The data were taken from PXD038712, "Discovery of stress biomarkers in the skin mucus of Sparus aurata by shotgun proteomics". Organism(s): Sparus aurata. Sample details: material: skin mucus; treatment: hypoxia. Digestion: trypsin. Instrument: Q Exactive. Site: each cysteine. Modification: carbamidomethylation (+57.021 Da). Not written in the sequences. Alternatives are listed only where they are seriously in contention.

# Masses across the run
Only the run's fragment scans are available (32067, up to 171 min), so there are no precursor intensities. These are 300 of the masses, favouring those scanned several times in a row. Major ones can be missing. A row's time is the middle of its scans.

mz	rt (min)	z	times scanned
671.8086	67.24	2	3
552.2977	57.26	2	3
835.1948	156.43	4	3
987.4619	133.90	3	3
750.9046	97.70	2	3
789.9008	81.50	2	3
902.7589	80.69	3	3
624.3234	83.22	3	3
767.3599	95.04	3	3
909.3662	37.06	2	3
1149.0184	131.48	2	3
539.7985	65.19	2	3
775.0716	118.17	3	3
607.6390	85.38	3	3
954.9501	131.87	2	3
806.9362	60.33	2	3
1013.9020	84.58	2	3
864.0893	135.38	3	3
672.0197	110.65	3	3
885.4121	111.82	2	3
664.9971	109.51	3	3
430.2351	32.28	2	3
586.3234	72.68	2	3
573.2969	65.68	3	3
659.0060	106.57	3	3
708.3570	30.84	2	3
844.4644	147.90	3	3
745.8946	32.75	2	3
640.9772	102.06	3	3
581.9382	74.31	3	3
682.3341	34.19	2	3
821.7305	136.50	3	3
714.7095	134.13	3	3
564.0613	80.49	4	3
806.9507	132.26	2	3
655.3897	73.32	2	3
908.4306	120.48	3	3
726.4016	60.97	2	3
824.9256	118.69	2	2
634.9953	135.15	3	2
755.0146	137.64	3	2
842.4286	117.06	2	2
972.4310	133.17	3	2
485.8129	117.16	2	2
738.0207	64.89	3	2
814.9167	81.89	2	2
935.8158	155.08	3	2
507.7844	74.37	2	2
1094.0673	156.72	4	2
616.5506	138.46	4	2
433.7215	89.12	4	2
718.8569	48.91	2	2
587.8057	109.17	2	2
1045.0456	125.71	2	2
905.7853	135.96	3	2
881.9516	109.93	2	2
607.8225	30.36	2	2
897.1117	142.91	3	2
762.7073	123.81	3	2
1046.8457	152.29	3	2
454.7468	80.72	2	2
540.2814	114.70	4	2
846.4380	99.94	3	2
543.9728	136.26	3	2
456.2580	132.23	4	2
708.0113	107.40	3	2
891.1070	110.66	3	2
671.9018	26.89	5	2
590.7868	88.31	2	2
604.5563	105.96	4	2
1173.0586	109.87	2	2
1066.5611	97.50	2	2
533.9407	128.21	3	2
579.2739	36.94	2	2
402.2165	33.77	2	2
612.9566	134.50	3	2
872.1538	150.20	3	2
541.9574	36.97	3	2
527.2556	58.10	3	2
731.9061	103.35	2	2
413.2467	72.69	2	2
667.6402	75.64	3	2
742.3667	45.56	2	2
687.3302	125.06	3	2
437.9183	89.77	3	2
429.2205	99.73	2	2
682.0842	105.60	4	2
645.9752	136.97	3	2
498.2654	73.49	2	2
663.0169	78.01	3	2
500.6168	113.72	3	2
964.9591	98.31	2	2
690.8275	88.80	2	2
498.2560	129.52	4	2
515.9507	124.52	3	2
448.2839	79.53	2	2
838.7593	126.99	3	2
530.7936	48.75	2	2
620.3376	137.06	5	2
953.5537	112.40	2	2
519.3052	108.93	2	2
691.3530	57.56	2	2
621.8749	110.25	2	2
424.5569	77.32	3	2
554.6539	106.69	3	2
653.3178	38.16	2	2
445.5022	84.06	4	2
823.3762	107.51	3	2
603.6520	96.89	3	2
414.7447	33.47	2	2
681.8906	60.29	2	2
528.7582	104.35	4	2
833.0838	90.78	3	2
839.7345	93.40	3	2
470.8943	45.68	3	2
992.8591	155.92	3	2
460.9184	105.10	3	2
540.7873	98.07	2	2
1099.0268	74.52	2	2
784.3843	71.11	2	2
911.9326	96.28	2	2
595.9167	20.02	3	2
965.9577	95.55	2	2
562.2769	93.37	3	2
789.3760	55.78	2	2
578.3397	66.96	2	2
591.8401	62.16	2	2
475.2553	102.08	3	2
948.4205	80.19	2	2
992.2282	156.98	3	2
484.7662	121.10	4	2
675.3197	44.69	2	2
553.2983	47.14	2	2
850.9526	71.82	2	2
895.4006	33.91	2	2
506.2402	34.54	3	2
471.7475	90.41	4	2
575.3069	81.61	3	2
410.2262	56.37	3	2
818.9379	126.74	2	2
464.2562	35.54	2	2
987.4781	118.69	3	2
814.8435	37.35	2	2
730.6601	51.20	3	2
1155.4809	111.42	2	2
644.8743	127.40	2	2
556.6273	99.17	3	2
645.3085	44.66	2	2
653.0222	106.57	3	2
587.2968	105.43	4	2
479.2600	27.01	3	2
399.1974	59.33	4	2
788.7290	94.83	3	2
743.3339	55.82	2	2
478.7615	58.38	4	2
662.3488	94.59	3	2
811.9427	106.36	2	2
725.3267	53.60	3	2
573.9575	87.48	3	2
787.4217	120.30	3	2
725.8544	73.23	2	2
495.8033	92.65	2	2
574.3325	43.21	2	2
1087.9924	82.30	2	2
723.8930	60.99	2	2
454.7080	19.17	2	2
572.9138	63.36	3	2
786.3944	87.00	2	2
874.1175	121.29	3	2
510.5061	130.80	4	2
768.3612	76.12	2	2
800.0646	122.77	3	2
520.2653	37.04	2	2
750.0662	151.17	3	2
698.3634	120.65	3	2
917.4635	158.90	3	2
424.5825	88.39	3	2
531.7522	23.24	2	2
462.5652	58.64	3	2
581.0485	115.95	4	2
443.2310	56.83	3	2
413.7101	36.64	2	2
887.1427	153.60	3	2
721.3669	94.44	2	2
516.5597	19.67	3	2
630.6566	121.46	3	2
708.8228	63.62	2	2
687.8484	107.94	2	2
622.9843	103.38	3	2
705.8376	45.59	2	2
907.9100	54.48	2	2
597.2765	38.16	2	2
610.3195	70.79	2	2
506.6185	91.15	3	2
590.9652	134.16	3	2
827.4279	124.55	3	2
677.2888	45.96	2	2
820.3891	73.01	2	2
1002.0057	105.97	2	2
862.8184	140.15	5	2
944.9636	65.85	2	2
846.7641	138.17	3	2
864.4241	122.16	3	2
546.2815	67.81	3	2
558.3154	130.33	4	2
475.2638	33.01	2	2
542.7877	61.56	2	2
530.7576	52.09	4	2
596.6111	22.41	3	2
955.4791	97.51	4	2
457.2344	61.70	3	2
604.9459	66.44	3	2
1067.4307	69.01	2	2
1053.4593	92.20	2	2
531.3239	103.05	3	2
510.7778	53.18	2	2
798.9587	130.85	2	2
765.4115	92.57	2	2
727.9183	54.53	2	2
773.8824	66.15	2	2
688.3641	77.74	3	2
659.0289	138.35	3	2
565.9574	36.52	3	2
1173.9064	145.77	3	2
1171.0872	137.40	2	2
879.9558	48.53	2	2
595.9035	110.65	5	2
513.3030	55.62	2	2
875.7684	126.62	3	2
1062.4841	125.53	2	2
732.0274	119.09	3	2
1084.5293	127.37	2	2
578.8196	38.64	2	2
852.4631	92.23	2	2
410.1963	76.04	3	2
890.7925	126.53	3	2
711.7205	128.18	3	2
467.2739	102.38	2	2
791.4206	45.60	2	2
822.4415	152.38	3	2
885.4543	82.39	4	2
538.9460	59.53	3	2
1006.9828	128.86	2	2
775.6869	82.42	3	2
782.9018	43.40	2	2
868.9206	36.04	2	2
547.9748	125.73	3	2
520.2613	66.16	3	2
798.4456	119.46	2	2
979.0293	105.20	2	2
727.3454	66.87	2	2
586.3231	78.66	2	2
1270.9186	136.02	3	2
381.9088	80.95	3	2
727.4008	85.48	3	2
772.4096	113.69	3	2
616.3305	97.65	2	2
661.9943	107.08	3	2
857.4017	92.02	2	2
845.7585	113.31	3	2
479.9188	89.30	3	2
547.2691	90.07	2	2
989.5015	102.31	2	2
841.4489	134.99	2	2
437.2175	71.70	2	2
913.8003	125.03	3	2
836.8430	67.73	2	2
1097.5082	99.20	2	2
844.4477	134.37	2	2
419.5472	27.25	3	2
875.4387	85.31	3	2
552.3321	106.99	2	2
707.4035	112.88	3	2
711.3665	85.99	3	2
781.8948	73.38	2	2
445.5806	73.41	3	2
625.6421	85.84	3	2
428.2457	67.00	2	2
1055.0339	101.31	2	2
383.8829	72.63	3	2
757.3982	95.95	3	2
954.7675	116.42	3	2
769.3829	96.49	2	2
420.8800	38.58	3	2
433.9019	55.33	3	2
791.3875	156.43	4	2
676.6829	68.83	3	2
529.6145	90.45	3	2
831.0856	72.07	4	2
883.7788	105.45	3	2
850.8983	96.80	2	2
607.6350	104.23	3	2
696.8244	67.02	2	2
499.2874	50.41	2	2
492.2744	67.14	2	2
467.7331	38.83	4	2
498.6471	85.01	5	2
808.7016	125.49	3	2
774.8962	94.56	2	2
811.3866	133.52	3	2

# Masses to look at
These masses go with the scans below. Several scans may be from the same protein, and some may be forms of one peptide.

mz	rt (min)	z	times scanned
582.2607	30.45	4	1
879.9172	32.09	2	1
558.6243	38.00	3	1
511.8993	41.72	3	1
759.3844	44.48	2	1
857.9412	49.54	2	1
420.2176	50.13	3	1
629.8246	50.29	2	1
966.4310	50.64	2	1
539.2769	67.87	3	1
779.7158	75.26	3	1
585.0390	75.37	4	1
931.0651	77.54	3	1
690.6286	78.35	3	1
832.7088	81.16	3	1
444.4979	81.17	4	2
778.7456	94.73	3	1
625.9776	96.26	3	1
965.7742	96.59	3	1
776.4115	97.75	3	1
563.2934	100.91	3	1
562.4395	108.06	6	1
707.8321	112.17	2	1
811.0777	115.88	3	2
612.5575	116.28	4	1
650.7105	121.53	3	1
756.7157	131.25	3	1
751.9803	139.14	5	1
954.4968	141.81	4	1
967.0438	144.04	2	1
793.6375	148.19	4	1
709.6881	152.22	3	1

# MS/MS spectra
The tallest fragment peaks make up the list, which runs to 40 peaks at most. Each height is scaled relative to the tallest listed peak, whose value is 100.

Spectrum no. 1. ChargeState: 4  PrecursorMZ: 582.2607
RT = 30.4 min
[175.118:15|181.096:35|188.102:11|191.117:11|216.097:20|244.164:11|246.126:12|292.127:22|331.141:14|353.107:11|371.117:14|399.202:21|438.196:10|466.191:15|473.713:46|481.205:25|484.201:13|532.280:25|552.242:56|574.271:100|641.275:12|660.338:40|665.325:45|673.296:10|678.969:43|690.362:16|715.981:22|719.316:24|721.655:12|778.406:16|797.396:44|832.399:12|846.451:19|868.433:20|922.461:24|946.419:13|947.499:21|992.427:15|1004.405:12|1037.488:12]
Peak labels: 175.12 y1 | 532.28 y4 | 660.34 y5 | 797.40 y6 | 399.20 y6^2+ | 868.43 y7 | 641.28 y15^3+ | 481.21 y15^4+ | 678.97 y16^3+ | 721.66 y17^3+ | 292.13 b2
Putative peptide: YQITREDCDNYAHQTQQR (prob. 90%)
From: Acetyl-CoA acyltransferase 2 (ACAA2, A0A671TJ96)

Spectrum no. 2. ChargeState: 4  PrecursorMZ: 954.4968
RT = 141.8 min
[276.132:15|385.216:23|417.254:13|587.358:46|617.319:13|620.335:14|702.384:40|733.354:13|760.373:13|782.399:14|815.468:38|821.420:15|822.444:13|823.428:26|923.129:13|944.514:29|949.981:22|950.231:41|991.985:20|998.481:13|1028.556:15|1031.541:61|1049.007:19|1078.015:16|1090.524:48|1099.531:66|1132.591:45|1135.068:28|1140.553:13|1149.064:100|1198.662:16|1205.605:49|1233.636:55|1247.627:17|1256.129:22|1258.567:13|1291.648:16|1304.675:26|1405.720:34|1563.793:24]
Peak labels: no assignments
Putative peptide: unidentified

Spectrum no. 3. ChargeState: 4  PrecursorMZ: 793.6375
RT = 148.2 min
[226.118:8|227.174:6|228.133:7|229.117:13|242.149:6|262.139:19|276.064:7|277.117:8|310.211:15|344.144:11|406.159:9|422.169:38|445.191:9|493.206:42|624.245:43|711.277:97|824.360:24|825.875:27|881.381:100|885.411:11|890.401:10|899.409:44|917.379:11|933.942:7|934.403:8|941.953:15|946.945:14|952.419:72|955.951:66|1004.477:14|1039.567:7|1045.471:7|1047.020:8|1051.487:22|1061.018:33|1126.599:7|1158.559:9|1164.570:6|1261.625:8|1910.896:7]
Peak labels: 262.14 y2 | 422.17 y3 | 493.21 y4 | 624.25 y5 | 711.28 y6 | 824.36 y7 | 881.38 y8 | 952.42 y9 | 1051.49 y10 | 1164.57 y11 | 1261.63 y12 | 229.12 b2 | 344.14 b3 | 445.19 b4 | 917.38 b8 | 1045.47 b9 | 1158.56 b10 | 825.88 b14^2+ | 899.41 b15^2+ | 1910.90 b16 | 955.95 b16^2+ | 1004.48 b17^2+ | 1061.02 b18^2+ | 934.40 y9-18 | 890.40 b15-18^2+ | 946.95 b16-18^2+ | 228.13 int(VAG) | 242.15 int(AGL) | 276.06 int(CD) | 277.12 int(FE) | 310.21 int(PLV) | 406.16 int(FEE)
Putative peptide: DLDTNKDDKLSFEEFLPLVAGLSMACDK (prob. 99%)
From: Protein S100-A1-like (LOC115566668, A0A671W834)

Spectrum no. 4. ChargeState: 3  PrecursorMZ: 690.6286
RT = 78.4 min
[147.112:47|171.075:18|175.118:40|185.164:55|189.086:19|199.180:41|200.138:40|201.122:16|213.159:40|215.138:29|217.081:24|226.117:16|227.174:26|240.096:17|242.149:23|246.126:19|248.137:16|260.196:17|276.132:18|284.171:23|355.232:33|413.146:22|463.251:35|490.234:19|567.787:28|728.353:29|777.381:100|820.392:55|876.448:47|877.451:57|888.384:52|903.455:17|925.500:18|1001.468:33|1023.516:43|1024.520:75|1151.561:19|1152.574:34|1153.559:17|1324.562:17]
Peak labels: 147.11 y1 | 284.17 y2 | 728.35 y6 | 888.38 y7 | 1001.47 y8 | 1324.56 y10 | 217.08 b2 | 189.09 a2
Putative peptide: TDQQCICYLCSVEEHK (prob. 90%)
From: a variant or close relative of Tripartite motif-containing protein 16-like (A0A671WRW1)

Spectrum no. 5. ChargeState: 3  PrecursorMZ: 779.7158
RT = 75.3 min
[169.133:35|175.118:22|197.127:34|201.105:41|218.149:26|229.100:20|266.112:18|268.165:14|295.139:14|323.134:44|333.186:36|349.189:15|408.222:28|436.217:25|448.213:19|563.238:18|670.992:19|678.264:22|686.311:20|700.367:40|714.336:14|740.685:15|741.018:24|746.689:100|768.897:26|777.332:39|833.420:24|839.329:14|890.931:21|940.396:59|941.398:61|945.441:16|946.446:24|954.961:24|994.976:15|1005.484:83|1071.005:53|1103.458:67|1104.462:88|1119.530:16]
Peak labels: 218.15 y2 | 349.19 y3 | 700.37 y12^2+ | 768.90 y13^2+ | 833.42 y14^2+ | 890.93 y15^2+ | 954.96 y16^2+ | 1005.48 y17^2+ | 1071.01 y18^2+ | 714.34 y18^3+ | 1119.53 y19^2+ | 746.69 y19^3+ | 197.13 b2 | 994.98 b17^2+ | 946.45 y16-17^2+ | 169.13 a2
Putative peptide: VPMTQDEHPRPQTTLEQMAK (prob. 99%)
From: Acetyl-CoA acyltransferase 2 (ACAA2, A0A671TJ96)

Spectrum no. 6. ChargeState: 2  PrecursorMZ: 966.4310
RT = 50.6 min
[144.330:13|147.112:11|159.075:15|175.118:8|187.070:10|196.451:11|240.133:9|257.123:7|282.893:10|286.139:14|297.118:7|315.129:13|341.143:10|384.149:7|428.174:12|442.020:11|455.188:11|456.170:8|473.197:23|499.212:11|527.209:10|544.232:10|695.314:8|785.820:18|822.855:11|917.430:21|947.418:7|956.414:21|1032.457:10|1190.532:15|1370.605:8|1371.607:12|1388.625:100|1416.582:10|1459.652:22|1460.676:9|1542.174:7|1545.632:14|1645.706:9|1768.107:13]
Peak labels: 147.11 y1 | 917.43 y8 | 1032.46 y9 | 1190.53 y11 | 1388.63 y13 | 1459.65 y14 | 159.08 b2 | 473.20 b5 | 544.23 b6 | 1370.61 y13-18 | 1371.61 y13-17 | 384.15 b4-18 | 455.19 b5-18 | 456.17 b5-17 | 527.21 b6-17 | 187.07 int(AD) | 240.13 int(AAP) | 257.12 int(NAA) | 286.14 int(PTS) | 297.12 int(AEN-18) | 315.13 int(AEN)
Putative peptide: SAENAAPTSADGSFTNTYK (prob. 90%)
From: Shroom family member 2 (SHROOM2, A0A671WB49)

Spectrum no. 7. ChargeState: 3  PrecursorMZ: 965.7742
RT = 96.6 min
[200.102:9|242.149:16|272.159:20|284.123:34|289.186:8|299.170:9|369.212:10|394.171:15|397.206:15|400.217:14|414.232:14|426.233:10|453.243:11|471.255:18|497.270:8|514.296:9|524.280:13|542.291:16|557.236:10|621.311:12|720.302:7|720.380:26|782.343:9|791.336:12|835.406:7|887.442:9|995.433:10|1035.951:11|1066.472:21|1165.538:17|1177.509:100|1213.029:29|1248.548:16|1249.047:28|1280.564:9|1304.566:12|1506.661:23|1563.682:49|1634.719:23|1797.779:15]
Peak labels: 621.31 y5 | 720.38 y6 | 835.41 y7 | 995.43 y8 | 1066.47 y9 | 1165.54 y10 | 1280.56 y11 | 1506.66 y13 | 1563.68 y14 | 782.34 y14^2+ | 1634.72 y15 | 1797.78 y16 | 1035.95 y18^2+ | 1177.51 y21^2+ | 1213.03 y22^2+ | 1248.55 y23^2+ | 272.16 b3 | 400.22 b4 | 471.26 b5 | 542.29 b6 | 453.24 b5-18 | 524.28 b6-18 | 514.30 a6 | 200.10 int(QA) | 242.15 int(LQ) | 284.12 int(PAD) | 299.17 int(GLQ) | 397.21 int(PADL) | 557.24 int(PADLC) | 720.30 int(PADLCY) | 1249.05 y23^2+ M+1
Putative peptide: TGLQAAPADLCYAGPEDVACDVCTGRK (prob. 99%)
From: Tripartite motif-containing protein 16-like (A0A671WRW1)

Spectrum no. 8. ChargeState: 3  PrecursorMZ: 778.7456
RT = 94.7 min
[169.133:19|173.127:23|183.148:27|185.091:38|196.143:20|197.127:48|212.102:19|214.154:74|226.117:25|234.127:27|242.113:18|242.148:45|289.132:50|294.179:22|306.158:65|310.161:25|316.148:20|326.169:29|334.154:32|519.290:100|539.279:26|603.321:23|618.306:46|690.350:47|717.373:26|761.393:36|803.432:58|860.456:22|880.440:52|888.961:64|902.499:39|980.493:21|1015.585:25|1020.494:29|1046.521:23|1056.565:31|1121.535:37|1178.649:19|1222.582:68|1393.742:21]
Peak labels: 603.32 y5 | 690.35 y6 | 803.43 y7 | 902.50 y8 | 1015.59 y9 | 1178.65 y10 | 1393.74 y12 | 888.96 y16^2+ | 1046.52 y19^2+ | 242.15 b2 | 880.44 y16-17^2+ | 326.17 b3-17 | 539.28 b5-18 | 214.15 a2 | 316.15 int(TVD)
Putative peptide: QITVDPNTANTYLVLSGENRK selected as M+1 (prob. 90%)
From: a variant or close relative of Tripartite motif-containing protein 16-like (A0A671WRW1)

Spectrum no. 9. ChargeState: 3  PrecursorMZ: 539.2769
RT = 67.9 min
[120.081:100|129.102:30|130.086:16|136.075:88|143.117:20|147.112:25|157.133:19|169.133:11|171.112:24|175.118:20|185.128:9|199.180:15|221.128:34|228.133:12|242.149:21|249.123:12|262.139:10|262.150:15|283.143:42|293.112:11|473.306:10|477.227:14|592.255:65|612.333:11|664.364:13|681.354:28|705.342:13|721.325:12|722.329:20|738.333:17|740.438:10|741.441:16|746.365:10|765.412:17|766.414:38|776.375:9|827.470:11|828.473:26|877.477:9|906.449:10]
Peak labels: 147.11 y1 | 262.14 y2 | 477.23 y5 | 592.26 y6 | 705.34 y7 | 776.38 y8 | 612.33 b5 | 129.10 y1-18 | 130.09 y1-17 | 199.18 a2
Putative peptide: LLQQEVEAIN(+0.98)GSADK (prob. 99%)
From: Tripartite motif-containing protein 16-like (A0A671WRW1)

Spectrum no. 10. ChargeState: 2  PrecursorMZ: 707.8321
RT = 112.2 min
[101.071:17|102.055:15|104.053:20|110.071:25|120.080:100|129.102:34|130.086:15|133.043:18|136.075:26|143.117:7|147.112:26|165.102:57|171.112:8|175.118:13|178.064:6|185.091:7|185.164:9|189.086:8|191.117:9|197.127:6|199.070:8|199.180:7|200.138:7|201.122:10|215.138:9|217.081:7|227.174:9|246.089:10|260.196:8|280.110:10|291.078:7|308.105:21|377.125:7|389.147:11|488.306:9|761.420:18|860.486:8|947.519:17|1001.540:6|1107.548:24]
Peak labels: 147.11 y1 | 260.20 y2 | 488.31 y4 | 761.42 y6 | 860.49 y7 | 947.52 y8 | 1107.55 y9 | 308.11 b2 | 129.10 y1-18 | 130.09 y1-17 | 280.11 a2 | 199.18 int(LL-28) | 227.17 int(LL) | 389.15 int(CLD) | 120.08 immonium F | 133.04 immonium C(cam)
Putative peptide: FCCSVCLDLLK (prob. 99%)
From: a variant or close relative of Tripartite motif-containing protein 16-like (A0A671WRW1)

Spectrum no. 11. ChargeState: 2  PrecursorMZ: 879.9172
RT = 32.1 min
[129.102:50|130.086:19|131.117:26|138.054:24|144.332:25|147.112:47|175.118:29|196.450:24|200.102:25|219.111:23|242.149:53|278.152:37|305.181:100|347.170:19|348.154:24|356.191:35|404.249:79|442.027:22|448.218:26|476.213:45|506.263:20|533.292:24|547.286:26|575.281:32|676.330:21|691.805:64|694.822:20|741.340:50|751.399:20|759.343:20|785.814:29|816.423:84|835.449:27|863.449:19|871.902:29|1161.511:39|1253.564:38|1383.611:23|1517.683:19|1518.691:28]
Peak labels: 147.11 y1 | 278.15 y2 | 506.26 y4 | 1161.51 y9 | 694.82 y11^2+ | 1517.68 y12 | 759.34 y12^2+ | 242.15 b2 | 1253.56 b10 | 691.81 b11^2+ | 741.34 b12^2+ | 129.10 y1-18 | 130.09 y1-17 | 1518.69 y12 M+1
Putative peptide: LQENICSRHDEVMK (prob. 99%)
From: Tripartite motif-containing protein 16-like (A0A671WRW1)

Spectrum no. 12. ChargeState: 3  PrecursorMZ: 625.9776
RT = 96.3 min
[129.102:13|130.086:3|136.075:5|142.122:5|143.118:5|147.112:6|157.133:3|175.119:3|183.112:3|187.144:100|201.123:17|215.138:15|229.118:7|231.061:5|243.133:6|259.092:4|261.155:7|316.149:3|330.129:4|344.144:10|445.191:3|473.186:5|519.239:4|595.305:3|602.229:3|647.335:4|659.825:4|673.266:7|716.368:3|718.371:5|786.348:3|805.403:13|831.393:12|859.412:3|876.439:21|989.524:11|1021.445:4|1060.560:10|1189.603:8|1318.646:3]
Peak labels: 147.11 y1 | 261.16 y2 | 519.24 y4 | 647.34 y5 | 718.37 y6 | 805.40 y7 | 876.44 y8 | 989.52 y9 | 1060.56 y10 | 1189.60 y11 | 595.31 y11^2+ | 1318.65 y12 | 659.83 y12^2+ | 716.37 y13^2+ | 831.39 y15^2+ | 215.14 b2 | 445.19 b4 | 129.10 y1-18 | 130.09 y1-17 | 859.41 y8-17 | 187.14 a2 | 201.12 int(ID-28) | 229.12 int(ID) | 231.06 int(DD) | 243.13 int(LE) | 259.09 int(EE) | 330.13 int(EEA) | 344.14 int(IDD) | 473.19 int(DDLE)
Putative peptide: TIDDLEEALASAKEENK (prob. 99%)
From: Tropomyosin alpha-3 chain-like (LOC115581997, A0A671UX99)

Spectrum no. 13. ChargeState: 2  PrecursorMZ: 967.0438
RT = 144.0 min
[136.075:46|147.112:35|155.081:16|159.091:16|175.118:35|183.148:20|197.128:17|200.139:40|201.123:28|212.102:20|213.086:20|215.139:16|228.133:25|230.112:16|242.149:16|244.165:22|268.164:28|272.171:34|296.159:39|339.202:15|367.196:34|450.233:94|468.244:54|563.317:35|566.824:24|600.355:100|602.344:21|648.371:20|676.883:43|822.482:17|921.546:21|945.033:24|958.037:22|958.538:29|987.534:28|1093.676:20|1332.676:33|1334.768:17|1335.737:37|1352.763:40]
Peak labels: 175.12 y1 | 272.17 y2 | 600.36 y5 | 648.37 y12^2+ | 1352.76 y13 | 676.88 y13^2+ | 296.16 b3 | 367.20 b4 | 468.24 b5 | 1335.74 y13-17 | 450.23 b5-18 | 563.32 b6-18 | 155.08 a2 | 268.16 a3 | 339.20 a4 | 958.04 precursor-18^2+ | 958.54 precursor-17^2+ | 197.13 int(TI-18) | 201.12 int(IS) | 215.14 int(TI)
Putative peptide: (-17.03)-QALATIGPISVAIDATRPR (prob. 90%)
From: Cystein proteinase inhibitor protein salarin (CTSS, A0A671VG63)

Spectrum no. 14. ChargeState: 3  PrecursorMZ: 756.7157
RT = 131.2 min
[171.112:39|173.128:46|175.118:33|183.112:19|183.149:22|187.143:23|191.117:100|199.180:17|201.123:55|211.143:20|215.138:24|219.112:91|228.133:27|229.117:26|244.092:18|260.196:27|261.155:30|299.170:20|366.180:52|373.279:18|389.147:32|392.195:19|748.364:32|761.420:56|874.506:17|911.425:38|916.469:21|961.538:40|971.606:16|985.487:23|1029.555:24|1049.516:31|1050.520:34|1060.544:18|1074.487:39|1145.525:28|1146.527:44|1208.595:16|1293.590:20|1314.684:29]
Peak labels: 260.20 y2 | 373.28 y3 | 187.14 y3^2+ | 761.42 y6 | 874.51 y7 | 961.54 y8 | 1208.60 y10 | 985.49 y16^2+ | 1049.52 y17^2+ | 171.11 b2 | 299.17 b3 | 1060.54 b9 | 389.15 int(CLD)
Putative peptide: AVQLDRETFSCSICLDLLK (prob. 65%); else GIQLDRETFSCSICLDLLK (prob. 20%)

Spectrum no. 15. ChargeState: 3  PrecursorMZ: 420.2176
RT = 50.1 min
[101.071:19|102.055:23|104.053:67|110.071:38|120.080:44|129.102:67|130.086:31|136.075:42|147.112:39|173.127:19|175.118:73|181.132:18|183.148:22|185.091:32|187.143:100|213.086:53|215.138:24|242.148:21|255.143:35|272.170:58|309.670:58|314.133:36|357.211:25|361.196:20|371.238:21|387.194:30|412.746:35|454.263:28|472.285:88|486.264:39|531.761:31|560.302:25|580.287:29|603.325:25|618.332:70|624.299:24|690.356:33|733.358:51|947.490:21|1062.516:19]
Peak labels: 147.11 y1 | 618.33 y4 | 309.67 y4^2+ | 733.36 y5 | 947.49 y7 | 1062.52 y8 | 531.76 y8^2+ | 580.29 y9^2+ | 387.19 y9^3+ | 129.10 y1-18 | 130.09 y1-17 | 314.13 int(PDT) | 102.06 immonium E
Putative peptide: VPDTIDWREK (prob. 99%)
From: Cystein proteinase inhibitor protein salarin (CTSS, A0A671VG63)

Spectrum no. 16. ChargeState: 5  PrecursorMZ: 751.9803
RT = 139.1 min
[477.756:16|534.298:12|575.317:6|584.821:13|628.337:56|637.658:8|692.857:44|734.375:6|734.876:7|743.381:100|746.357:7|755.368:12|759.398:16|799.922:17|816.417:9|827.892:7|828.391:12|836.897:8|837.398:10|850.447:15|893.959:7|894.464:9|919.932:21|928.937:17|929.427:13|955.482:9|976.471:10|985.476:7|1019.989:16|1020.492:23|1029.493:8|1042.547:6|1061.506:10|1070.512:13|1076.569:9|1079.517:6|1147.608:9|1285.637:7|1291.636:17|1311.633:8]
Peak labels: 477.76 y8^2+ | 534.30 y9^2+ | 584.82 y10^2+ | 628.34 y11^2+ | 692.86 y12^2+ | 743.38 y13^2+ | 799.92 y14^2+ | 850.45 y15^2+ | 893.96 y16^2+ | 1042.55 y19^2+ | 1285.64 b11 | 755.37 b13^2+ | 836.90 b14^2+ | 928.94 b16^2+ | 985.48 b17^2+ | 1079.52 b19^2+ | 734.38 y13-18^2+ | 746.36 b13-18^2+ | 827.89 b14-18^2+ | 919.93 b16-18^2+ | 976.47 b17-18^2+ | 1019.99 b18-18^2+ | 1070.51 b19-18^2+ | 734.88 y13-18^2+ M+1 | 828.39 b14-18^2+ M+1 | 837.40 b14^2+ M+1 | 894.46 y16^2+ M+1 | 1020.49 b18-18^2+ M+1
Putative peptide: LSLTEDHTQFLHSYPSLSTLTESTISPRPNIDR (prob. 90%)
From: a variant or close relative of Tripartite motif-containing protein 16-like (A0A671WRW1)

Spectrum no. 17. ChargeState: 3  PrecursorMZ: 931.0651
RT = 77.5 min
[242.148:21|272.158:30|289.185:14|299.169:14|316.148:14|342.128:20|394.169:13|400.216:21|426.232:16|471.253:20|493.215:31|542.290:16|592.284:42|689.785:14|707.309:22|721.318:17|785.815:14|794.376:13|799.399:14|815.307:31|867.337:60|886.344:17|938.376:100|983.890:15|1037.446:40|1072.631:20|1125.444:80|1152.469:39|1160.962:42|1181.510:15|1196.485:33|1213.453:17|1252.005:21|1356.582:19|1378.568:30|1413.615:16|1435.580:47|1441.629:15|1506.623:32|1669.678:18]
Peak labels: 493.22 y4 | 592.28 y5 | 707.31 y6 | 867.34 y7 | 938.38 y8 | 1037.45 y9 | 1152.47 y10 | 1378.57 y12 | 689.79 y12^2+ | 1435.58 y13 | 1506.62 y14 | 1669.68 y15 | 983.89 y17^2+ | 1125.44 y20^2+ | 1160.96 y21^2+ | 1196.49 y22^2+ | 272.16 b3 | 400.22 b4 | 471.25 b5 | 542.29 b6 | 1356.58 b13 | 1413.62 b14 | 1252.01 y23-17^2+ | 242.15 int(LQ) | 299.17 int(GLQ) | 342.13 int(PED)
Putative peptide: TGLQAAPADHCYAGPEDVACDVCTGR (prob. 99%)
From: a variant or close relative of Tripartite motif-containing protein 16-like (A0A671WRW1)

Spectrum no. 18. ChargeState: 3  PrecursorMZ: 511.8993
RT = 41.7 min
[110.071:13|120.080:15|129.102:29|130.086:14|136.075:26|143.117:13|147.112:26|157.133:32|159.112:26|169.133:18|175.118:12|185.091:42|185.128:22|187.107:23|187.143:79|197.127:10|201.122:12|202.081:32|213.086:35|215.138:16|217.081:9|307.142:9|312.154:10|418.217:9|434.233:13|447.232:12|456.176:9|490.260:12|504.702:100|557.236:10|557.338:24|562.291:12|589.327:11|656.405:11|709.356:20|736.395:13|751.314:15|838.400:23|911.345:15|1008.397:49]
Peak labels: 147.11 y1 | 307.14 y2 | 557.24 y4 | 751.31 y6 | 911.35 y7 | 456.18 y7^2+ | 1008.40 y8 | 504.70 y8^2+ | 213.09 b2 | 312.15 b3 | 129.10 y1-18 | 130.09 y1-17 | 185.09 a2 | 169.13 int(PV-28) | 187.14 int(TI-28) | 197.13 int(PV) | 201.12 int(VT) | 215.14 int(TI) | 110.07 immonium H | 136.08 immonium Y
Putative peptide: DPVTIPCGHSYCK (prob. 99%)
From: Tripartite motif-containing protein 16-like (A0A671WRW1)
Probable co-eluting peptide: ALEFQTTGR (2+), giving 175.12 y1 | 185.13 b2 | 434.23 y4 | 562.29 y5 | 709.36 y6 | 838.40 y7

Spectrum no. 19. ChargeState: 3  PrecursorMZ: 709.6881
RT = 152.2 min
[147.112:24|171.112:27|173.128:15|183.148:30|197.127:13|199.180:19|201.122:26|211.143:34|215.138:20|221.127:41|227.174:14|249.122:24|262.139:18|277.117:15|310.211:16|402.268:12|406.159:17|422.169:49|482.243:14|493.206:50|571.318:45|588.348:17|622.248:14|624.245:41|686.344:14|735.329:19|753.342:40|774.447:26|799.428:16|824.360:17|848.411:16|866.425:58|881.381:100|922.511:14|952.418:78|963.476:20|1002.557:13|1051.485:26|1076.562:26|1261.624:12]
Relative to scan 3, the neutral mass is about 1044.48 Da lighter. The peaks in common include that scan's y3, y4, y5, y7, y8, y9, y10 and y12. Moved by the same mass: scan 3's b16 to 866.43 (b7 here).
Peak labels: 147.11 y1 | 262.14 y2 | 422.17 y3 | 493.21 y4 | 624.25 y5 | 824.36 y7 | 881.38 y8 | 952.42 y9 | 1051.49 y10 | 1261.62 y12 | 201.12 b2 | 753.34 b6 | 866.43 b7 | 963.48 b8 | 1076.56 b9 | 735.33 b6-18 | 848.41 b7-18 | 173.13 a2 | 171.11 int(VA) | 183.15 int(LP-28) | 211.14 int(LP) | 249.12 int(FE-28) | 277.12 int(FE) | 310.21 int(PLV) | 406.16 int(FEE)
Putative peptide: LSFEEFLPLVAGLSMACDK (prob. 99%)
From: Protein S100-A1-like (LOC115566668, A0A671W834)

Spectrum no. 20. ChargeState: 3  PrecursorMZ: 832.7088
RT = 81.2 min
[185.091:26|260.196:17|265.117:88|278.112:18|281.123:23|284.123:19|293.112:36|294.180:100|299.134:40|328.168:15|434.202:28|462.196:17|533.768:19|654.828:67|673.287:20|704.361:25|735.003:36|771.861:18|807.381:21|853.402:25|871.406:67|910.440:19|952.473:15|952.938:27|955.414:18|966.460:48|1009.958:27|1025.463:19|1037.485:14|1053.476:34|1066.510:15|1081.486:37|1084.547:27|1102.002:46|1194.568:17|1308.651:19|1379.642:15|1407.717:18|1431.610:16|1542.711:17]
Peak labels: 294.18 y2 | 966.46 y8 | 1081.49 y9 | 1194.57 y10 | 1379.64 y12 | 1542.71 y13 | 771.86 y13^2+ | 807.38 y14^2+ | 871.41 y16^2+ | 952.94 y17^2+ | 1009.96 y18^2+ | 1053.48 y19^2+ | 1102.00 y20^2+ | 735.00 y20^3+ | 293.11 b2 | 265.12 a2 | 185.09 int(PS) | 278.11 int(NY) | 281.12 int(PSN-18) | 299.13 int(PSN) | 462.20 int(PSNY)
Putative peptide: YEPSNYGAAYNAIDGNRETDFK selected as M+1 (prob. 90%)
From: F-lectin (A0A190KRF1)

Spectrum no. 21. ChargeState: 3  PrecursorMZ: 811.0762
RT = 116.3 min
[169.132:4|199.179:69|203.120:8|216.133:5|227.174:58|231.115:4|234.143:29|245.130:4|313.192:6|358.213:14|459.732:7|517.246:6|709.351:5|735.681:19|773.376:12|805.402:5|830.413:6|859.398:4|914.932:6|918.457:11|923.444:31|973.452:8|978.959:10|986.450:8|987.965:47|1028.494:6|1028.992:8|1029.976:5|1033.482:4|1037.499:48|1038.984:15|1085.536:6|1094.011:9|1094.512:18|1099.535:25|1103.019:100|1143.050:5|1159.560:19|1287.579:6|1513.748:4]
Peak labels: 234.14 y2 | 918.46 y8 | 459.73 y8^2+ | 1033.48 y9 | 517.25 y9^2+ | 709.35 y12^2+ | 830.41 y14^2+ | 923.44 y16^2+ | 987.97 y17^2+ | 1037.50 y18^2+ | 1103.02 y19^2+ | 735.68 y19^3+ | 1159.56 y20^2+ | 773.38 y20^3+ | 227.17 b2 | 358.21 b3 | 1513.75 b13 | 1099.54 b19^2+ | 1143.05 b20^2+ | 216.13 y2-18 | 914.93 y16-17^2+ | 978.96 y17-18^2+ | 1028.49 y18-18^2+ | 1028.99 y18-17^2+ | 1094.01 y19-18^2+ | 1094.51 y19-17^2+ | 199.18 a2 | 805.40 precursor-17^3+ | 203.12 int(MV-28) | 231.12 int(MV) | 245.13 int(LM)
Putative peptide: LLMVEGELERVEDRAEQAESK (prob. 99%)
From: Tropomyosin alpha-3 chain-like (LOC115581997, A0A671UX99)

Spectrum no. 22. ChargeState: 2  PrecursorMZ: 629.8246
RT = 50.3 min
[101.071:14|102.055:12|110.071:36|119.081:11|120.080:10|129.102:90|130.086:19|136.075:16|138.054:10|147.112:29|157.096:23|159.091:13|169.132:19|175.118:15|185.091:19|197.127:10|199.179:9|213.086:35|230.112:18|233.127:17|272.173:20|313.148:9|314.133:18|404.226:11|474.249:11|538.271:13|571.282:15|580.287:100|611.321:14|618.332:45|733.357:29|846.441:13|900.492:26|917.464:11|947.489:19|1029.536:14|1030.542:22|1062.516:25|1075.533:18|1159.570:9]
Same neutral mass as scan 15, at another charge and at about the same time. Shared peaks include that scan's y1, y4, y5, y7, y8 and y9^2+.
Peak labels: 147.11 y1 | 618.33 y4 | 733.36 y5 | 846.44 y6 | 947.49 y7 | 474.25 y7^2+ | 1062.52 y8 | 1159.57 y9 | 580.29 y9^2+ | 197.13 b2 | 129.10 y1-18 | 130.09 y1-17 | 571.28 y9-18^2+ | 169.13 a2 | 185.09 int(PD-28) | 213.09 int(PD) | 314.13 int(PDT) | 102.06 immonium E | 159.09 immonium W
Putative peptide: VPDTIDWREK (prob. 99%)
From: Cystein proteinase inhibitor protein salarin (CTSS, A0A671VG63)

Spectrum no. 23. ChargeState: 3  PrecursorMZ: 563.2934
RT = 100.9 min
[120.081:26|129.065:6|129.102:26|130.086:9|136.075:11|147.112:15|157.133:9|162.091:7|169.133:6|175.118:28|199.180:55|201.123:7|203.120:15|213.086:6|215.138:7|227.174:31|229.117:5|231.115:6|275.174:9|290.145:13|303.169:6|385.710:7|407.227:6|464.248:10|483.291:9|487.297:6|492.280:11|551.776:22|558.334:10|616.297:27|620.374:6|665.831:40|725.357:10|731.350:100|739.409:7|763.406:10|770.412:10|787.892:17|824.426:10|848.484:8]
Relative to scan 21, this peptide measures about 743.35 Da lighter. The peaks in common include scan 21's b2. Moved by the same mass, divided by the ion's charge: that scan's y16^2+ to 551.78 (y9^2+ here), y17^2+ to 616.30 (y10^2+ here), y18^2+ to 665.83 (y11^2+ here), y19^2+ to 731.35 (y12^2+ here), y20^2+ to 787.89 (y13^2+ here).
Peak labels: 175.12 y1 | 290.15 y2 | 551.78 y9^2+ | 616.30 y10^2+ | 665.83 y11^2+ | 731.35 y12^2+ | 787.89 y13^2+ | 227.17 b2 | 199.18 a2 | 201.12 int(VE-28) | 203.12 int(MV-28) | 229.12 int(VE) | 231.12 int(MV)
Putative peptide: LLMVEGELERVEDR (prob. 99%)
From: Tropomyosin alpha-3 chain-like (LOC115581997, A0A671UX99)

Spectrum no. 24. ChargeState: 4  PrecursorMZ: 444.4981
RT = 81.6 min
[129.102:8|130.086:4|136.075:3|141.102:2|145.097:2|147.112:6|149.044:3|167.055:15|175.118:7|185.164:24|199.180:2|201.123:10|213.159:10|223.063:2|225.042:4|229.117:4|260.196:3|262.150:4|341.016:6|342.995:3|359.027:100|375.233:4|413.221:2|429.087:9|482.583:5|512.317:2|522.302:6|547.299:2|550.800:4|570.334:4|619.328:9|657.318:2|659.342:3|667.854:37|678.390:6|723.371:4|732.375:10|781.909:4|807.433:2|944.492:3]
Peak labels: 175.12 y1 | 262.15 y2 | 375.23 y3 | 522.30 y4 | 678.39 y6 | 807.43 y7 | 944.49 y8 | 550.80 y9^2+ | 619.33 y10^2+ | 413.22 y10^3+ | 667.85 y11^2+ | 732.38 y12^2+ | 781.91 y13^2+ | 213.16 b2 | 659.34 y11-17^2+ | 723.37 y12-18^2+ | 185.16 a2 | 201.12 int(IS) | 229.12 int(VE) | 657.32 int(PHRHE)
Putative peptide: VLVEPHRHEGVFISR (prob. 99%)
From: rRNA 2'-O-methyltransferase fibrillarin (FBL, A0A671TUD9)

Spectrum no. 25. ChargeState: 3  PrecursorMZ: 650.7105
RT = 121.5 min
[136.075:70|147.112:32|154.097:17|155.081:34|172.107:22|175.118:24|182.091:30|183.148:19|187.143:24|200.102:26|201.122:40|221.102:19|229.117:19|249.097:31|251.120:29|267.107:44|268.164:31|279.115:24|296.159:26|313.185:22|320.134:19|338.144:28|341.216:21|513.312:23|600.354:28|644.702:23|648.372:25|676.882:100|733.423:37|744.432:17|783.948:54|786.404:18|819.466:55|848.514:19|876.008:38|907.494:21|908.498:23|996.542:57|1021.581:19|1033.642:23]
Compared with scan 13, the neutral mass is about 17.04 Da heavier. Shared peaks include that scan's y1, y5, y12^2+ and y13^2+.
Peak labels: 175.12 y1 | 600.35 y5 | 648.37 y12^2+ | 676.88 y13^2+ | 733.42 y14^2+ | 783.95 y15^2+ | 819.47 y16^2+ | 876.01 y17^2+ | 200.10 b2 | 313.19 b3 | 182.09 b2-18 | 296.16 b3-17 | 172.11 a2 | 644.70 precursor-18^3+ | 155.08 int(GP) | 201.12 int(IS) | 229.12 int(ID) | 268.16 int(IGP)
Putative peptide: QALATIGPISVAIDATRPR (prob. 90%)
From: Cystein proteinase inhibitor protein salarin (CTSS, A0A671VG63)

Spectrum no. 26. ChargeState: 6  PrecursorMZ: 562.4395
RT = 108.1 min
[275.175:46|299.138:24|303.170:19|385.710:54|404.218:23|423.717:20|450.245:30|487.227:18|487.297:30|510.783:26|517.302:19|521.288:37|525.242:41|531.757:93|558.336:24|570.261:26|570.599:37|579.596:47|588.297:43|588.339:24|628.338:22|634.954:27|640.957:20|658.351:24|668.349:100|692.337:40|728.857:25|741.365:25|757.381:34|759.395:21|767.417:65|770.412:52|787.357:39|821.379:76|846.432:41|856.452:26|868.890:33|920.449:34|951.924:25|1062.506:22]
Peak labels: 521.29 y5 | 658.35 y6 | 759.40 y7 | 846.43 y8 | 423.72 y8^2+ | 1062.51 y10 | 531.76 y10^2+ | 588.30 y11^2+ | 487.23 b12^3+ | 787.36 b13^2+ | 525.24 b13^3+ | 868.89 b14^2+ | 579.60 b14^3+ | 640.96 b16^3+ | 951.92 b16-18^2+
Putative peptide: LSHTEDHNQFLHNYPSLSALSESTHSSSIK selected as M+3 (prob. 90%)
From: Tripartite motif-containing protein 16-like (A0A671WRW1)

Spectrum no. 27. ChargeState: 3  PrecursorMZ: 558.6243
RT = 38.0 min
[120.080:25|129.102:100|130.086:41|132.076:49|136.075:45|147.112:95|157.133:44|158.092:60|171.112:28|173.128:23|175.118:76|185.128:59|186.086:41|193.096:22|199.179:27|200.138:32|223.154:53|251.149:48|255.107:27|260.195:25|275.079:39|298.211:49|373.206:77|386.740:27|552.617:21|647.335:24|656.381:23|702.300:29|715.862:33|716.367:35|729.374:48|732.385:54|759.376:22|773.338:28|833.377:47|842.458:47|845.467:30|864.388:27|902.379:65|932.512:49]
Peak labels: 175.12 y1 | 386.74 y7^2+ | 715.86 y13^2+ | 702.30 b6 | 773.34 b7 | 902.38 b8 | 158.09 y1-17 | 656.38 y6-17 | 552.62 precursor-18^3+ | 716.37 y13^2+ M+1
Putative peptide: SREEAEAEVTALGRR (prob. 90%)
From: Tropomyosin alpha-3 chain-like (LOC115581997, A0A671UX99)

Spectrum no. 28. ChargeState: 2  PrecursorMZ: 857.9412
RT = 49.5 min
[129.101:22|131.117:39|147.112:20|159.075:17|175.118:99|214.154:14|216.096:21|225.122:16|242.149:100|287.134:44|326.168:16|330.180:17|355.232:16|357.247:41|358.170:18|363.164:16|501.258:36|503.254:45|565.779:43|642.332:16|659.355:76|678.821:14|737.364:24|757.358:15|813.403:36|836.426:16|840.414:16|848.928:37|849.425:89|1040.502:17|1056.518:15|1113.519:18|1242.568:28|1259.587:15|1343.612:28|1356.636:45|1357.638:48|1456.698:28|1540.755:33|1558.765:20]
Peak labels: 175.12 y1 | 503.25 y4 | 659.36 y5 | 501.26 y8^2+ | 565.78 y9^2+ | 1259.59 y10 | 737.36 y12^2+ | 242.15 b2 | 355.23 b3 | 1056.52 b9 | 642.33 b11^2+ | 1540.76 b13 | 287.13 y2-17 | 757.36 y6-17 | 1113.52 y9-17 | 1242.57 y10-17 | 1343.61 y11-17 | 1456.70 y12-17 | 225.12 b2-17 | 214.15 a2 | 848.93 precursor-18^2+ | 849.43 precursor-17^2+
Putative peptide: LQLTEENLDRAQER (prob. 99%)
From: Tropomyosin alpha-3 chain-like (LOC115581997, A0A671UX99)

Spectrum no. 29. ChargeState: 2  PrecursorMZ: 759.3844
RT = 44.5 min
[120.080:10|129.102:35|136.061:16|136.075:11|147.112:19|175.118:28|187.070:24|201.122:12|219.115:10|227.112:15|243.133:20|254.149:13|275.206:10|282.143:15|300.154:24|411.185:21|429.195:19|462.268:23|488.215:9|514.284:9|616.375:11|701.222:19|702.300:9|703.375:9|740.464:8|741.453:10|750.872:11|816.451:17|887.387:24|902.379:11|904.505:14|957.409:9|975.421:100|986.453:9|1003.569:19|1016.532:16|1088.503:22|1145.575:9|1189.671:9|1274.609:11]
Relative to scan 27, the neutral mass is about 156.10 Da lighter. Recurring here: scan 27's b6, b8 and y1.
Peak labels: 175.12 y1 | 616.38 y6 | 816.45 y8 | 1016.53 y10 | 1145.58 y11 | 1274.61 y12 | 702.30 b6 | 902.38 b8 | 227.11 b2-17 | 282.14 int(AEV-18) | 300.15 int(AEV) | 429.20 int(EAEV)
Putative peptide: SREEAEAEVTALGR (prob. 90%)
From: Tropomyosin alpha-3 chain-like (LOC115581997, A0A671UX99)

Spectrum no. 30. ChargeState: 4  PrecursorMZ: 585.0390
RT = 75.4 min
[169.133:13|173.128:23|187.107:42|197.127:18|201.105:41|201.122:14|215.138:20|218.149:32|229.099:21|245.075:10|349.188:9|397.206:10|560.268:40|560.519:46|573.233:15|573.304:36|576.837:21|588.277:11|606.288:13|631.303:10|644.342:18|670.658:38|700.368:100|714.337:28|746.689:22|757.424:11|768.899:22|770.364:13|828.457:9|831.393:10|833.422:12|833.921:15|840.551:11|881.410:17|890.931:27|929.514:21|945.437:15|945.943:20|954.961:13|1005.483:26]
The same neutral mass as scan 5, at another charge and at about the same time. Shared peaks include that scan's y12^2+, y13^2+, y14^2+, y15^2+, y16^2+, y17^2+, y18^3+ and y19^3+.
Peak labels: 218.15 y2 | 349.19 y3 | 606.29 y5 | 700.37 y12^2+ | 768.90 y13^2+ | 833.42 y14^2+ | 890.93 y15^2+ | 954.96 y16^2+ | 1005.48 y17^2+ | 670.66 y17^3+ | 714.34 y18^3+ | 746.69 y19^3+ | 560.27 y19^4+ | 197.13 b2 | 201.12 y2-17 | 588.28 y5-18 | 169.13 a2 | 201.11 int(PM-28) | 215.14 int(TL) | 229.10 int(PM) | 245.08 int(DE) | 573.23 int(PMTQD) | 560.52 y19^4+ M+1 | 833.92 y14^2+ M+1
Putative peptide: VPMTQDEHPRPQTTLEQMAK (prob. 99%)
From: Acetyl-CoA acyltransferase 2 (ACAA2, A0A671TJ96)

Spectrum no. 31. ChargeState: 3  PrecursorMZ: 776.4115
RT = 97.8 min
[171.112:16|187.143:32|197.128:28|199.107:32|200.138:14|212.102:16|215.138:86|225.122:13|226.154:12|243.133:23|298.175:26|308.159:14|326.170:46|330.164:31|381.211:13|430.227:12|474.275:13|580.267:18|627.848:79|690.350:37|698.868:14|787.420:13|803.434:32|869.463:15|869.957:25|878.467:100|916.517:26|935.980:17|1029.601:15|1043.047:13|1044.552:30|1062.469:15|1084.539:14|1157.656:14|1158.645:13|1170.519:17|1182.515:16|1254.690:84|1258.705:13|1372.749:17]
Peak labels: 474.28 y4 | 690.35 y6 | 803.43 y7 | 916.52 y8 | 1029.60 y9 | 1157.66 y10 | 1258.71 y11 | 1372.75 y12 | 878.47 y16^2+ | 935.98 y17^2+ | 1043.05 y19^2+ | 243.13 b2 | 869.46 y16-18^2+ | 869.96 y16-17^2+ | 225.12 b2-18 | 326.17 b3-18 | 215.14 a2 | 212.10 int(PN) | 330.16 int(TLD)
Putative peptide: EITLDPNTANTQLLLSEGNRK (prob. 99%)
From: a variant or close relative of Tripartite motif-containing protein 16-like (A0A671WRW1)

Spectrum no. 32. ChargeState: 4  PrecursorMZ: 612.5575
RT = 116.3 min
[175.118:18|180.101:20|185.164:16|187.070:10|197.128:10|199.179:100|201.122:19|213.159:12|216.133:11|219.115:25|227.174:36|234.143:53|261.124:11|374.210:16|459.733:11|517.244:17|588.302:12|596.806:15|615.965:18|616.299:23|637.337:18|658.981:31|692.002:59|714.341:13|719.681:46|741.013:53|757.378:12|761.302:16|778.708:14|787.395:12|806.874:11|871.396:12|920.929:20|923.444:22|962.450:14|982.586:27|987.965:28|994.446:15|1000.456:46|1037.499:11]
Compared with scan 21, the neutral mass is about 15.99 Da heavier. Recurring here: scan 21's b2, y2, y8^2+, y9^2+, y16^2+, y17^2+ and y18^2+. Shifted by that mass, divided by the ion's charge: scan 21's b3 to 374.21, y19^3+ to 741.01, y20^3+ to 778.71.
Peak labels: 234.14 y2 | 459.73 y8^2+ | 517.24 y9^2+ | 923.44 y16^2+ | 615.97 y16^3+ | 987.97 y17^2+ | 658.98 y17^3+ | 1037.50 y18^2+ | 692.00 y18^3+ | 741.01 y19^3+ | 778.71 y20^3+ | 227.17 b2 | 374.21 b3 | 216.13 y2-18 | 199.18 a2 | 187.07 int(EG) | 261.12 int(LM(+15.99)) | 616.30 y16^3+ M+1
Putative peptide: LLM(+15.99)VEGELERVEDRAEQAESK (prob. 90%)
From: Tropomyosin alpha-3 chain-like (LOC115581997, A0A671UX99)

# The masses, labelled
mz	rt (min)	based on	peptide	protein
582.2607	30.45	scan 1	YQITREDCDNYAHQTQQR	ACAA2
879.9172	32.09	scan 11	LQENICSRHDEVMK	Tripartite motif-containing protein 16-like (A0A671WRW1)
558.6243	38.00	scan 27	SREEAEAEVTALGRR	Tropomyosin alpha-3 chain-like (A0A671UX99)
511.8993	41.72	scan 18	DPVTIPCGHSYCK	Tripartite motif-containing protein 16-like (A0A671WRW1)
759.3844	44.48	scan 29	SREEAEAEVTALGR	Tropomyosin alpha-3 chain-like (A0A671UX99)
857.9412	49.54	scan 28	LQLTEENLDRAQER	Tropomyosin alpha-3 chain-like (A0A671UX99)
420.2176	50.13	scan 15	VPDTIDWREK	CTSS
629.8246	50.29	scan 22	VPDTIDWREK	CTSS
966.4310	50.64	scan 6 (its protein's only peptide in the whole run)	SAENAAPTSADGSFTNTYK	SHROOM2 (rests on one peptide)
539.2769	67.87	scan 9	LLQQEVEAIN(+0.98)GSADK	Tripartite motif-containing protein 16-like (A0A671WRW1)
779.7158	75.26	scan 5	VPMTQDEHPRPQTTLEQMAK	ACAA2
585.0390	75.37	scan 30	VPMTQDEHPRPQTTLEQMAK	ACAA2
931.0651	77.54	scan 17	TGLQAAPADHCYAGPEDVACDVCTGR	a variant or close relative of Tripartite motif-containing protein 16-like (A0A671WRW1)
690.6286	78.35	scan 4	TDQQCICYLCSVEEHK	a variant or close relative of Tripartite motif-containing protein 16-like (A0A671WRW1)
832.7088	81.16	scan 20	YEPSNYGAAYNAIDGNRETDFK selected as M+1	F-lectin (A0A190KRF1)
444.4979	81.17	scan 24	VLVEPHRHEGVFISR	FBL
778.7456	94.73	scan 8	QITVDPNTANTYLVLSGENRK selected as M+1	a variant or close relative of Tripartite motif-containing protein 16-like (A0A671WRW1)
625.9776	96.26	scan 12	TIDDLEEALASAKEENK	Tropomyosin alpha-3 chain-like (A0A671UX99)
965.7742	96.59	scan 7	TGLQAAPADLCYAGPEDVACDVCTGRK	Tripartite motif-containing protein 16-like (A0A671WRW1)
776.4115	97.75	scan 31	EITLDPNTANTQLLLSEGNRK	a variant or close relative of Tripartite motif-containing protein 16-like (A0A671WRW1)
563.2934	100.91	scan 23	LLMVEGELERVEDR	Tropomyosin alpha-3 chain-like (A0A671UX99)
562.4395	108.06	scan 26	LSHTEDHNQFLHNYPSLSALSESTHSSSIK selected as M+3	Tripartite motif-containing protein 16-like (A0A671WRW1)
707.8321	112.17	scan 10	FCCSVCLDLLK	a variant or close relative of Tripartite motif-containing protein 16-like (A0A671WRW1)
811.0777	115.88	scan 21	LLMVEGELERVEDRAEQAESK	Tropomyosin alpha-3 chain-like (A0A671UX99)
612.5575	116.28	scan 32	LLM(+15.99)VEGELERVEDRAEQAESK	Tropomyosin alpha-3 chain-like (A0A671UX99)
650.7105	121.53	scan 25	QALATIGPISVAIDATRPR	CTSS
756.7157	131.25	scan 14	AVQLDRETFSCSICLDLLK (uncertain)	-
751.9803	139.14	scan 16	LSLTEDHTQFLHSYPSLSTLTESTISPRPNIDR	a variant or close relative of Tripartite motif-containing protein 16-like (A0A671WRW1)
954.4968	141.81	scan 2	unknown	-
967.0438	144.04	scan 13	(-17.03)-QALATIGPISVAIDATRPR	CTSS
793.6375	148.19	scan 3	DLDTNKDDKLSFEEFLPLVAGLSMACDK	Protein S100-A1-like (A0A671W834)
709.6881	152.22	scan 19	LSFEEFLPLVAGLSMACDK	Protein S100-A1-like (A0A671W834)

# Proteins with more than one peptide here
- Scans 1, 5 and 30: 2 peptides of Acetyl-CoA acyltransferase 2 (ACAA2, A0A671TJ96). These scans cover residues 175-192 and 218-237 of its 402 residues.
- Scans 3 and 19: 2 peptides of Protein S100-A1-like (LOC115566668, A0A671W834). These scans cover residues 131-158 of its 169 residues.
- Scans 4, 7, 8, 9, 10, 11, 16, 17, 18, 26 and 31: 11 peptides of Tripartite motif-containing protein 16-like (A0A671WRW1) or of its close relatives.
- Scans 12, 21, 23, 27, 28, 29 and 32: 6 peptides of Tropomyosin alpha-3 chain-like (LOC115581997, A0A671UX99). These scans cover residues 42-70, 134-154 and 217-233 of its 249 residues.
- Scans 13, 15, 22 and 25: 2 peptides of Cystein proteinase inhibitor protein salarin (CTSS, A0A671VG63). These scans cover residues 134-143 and 261-279 of its 352 residues.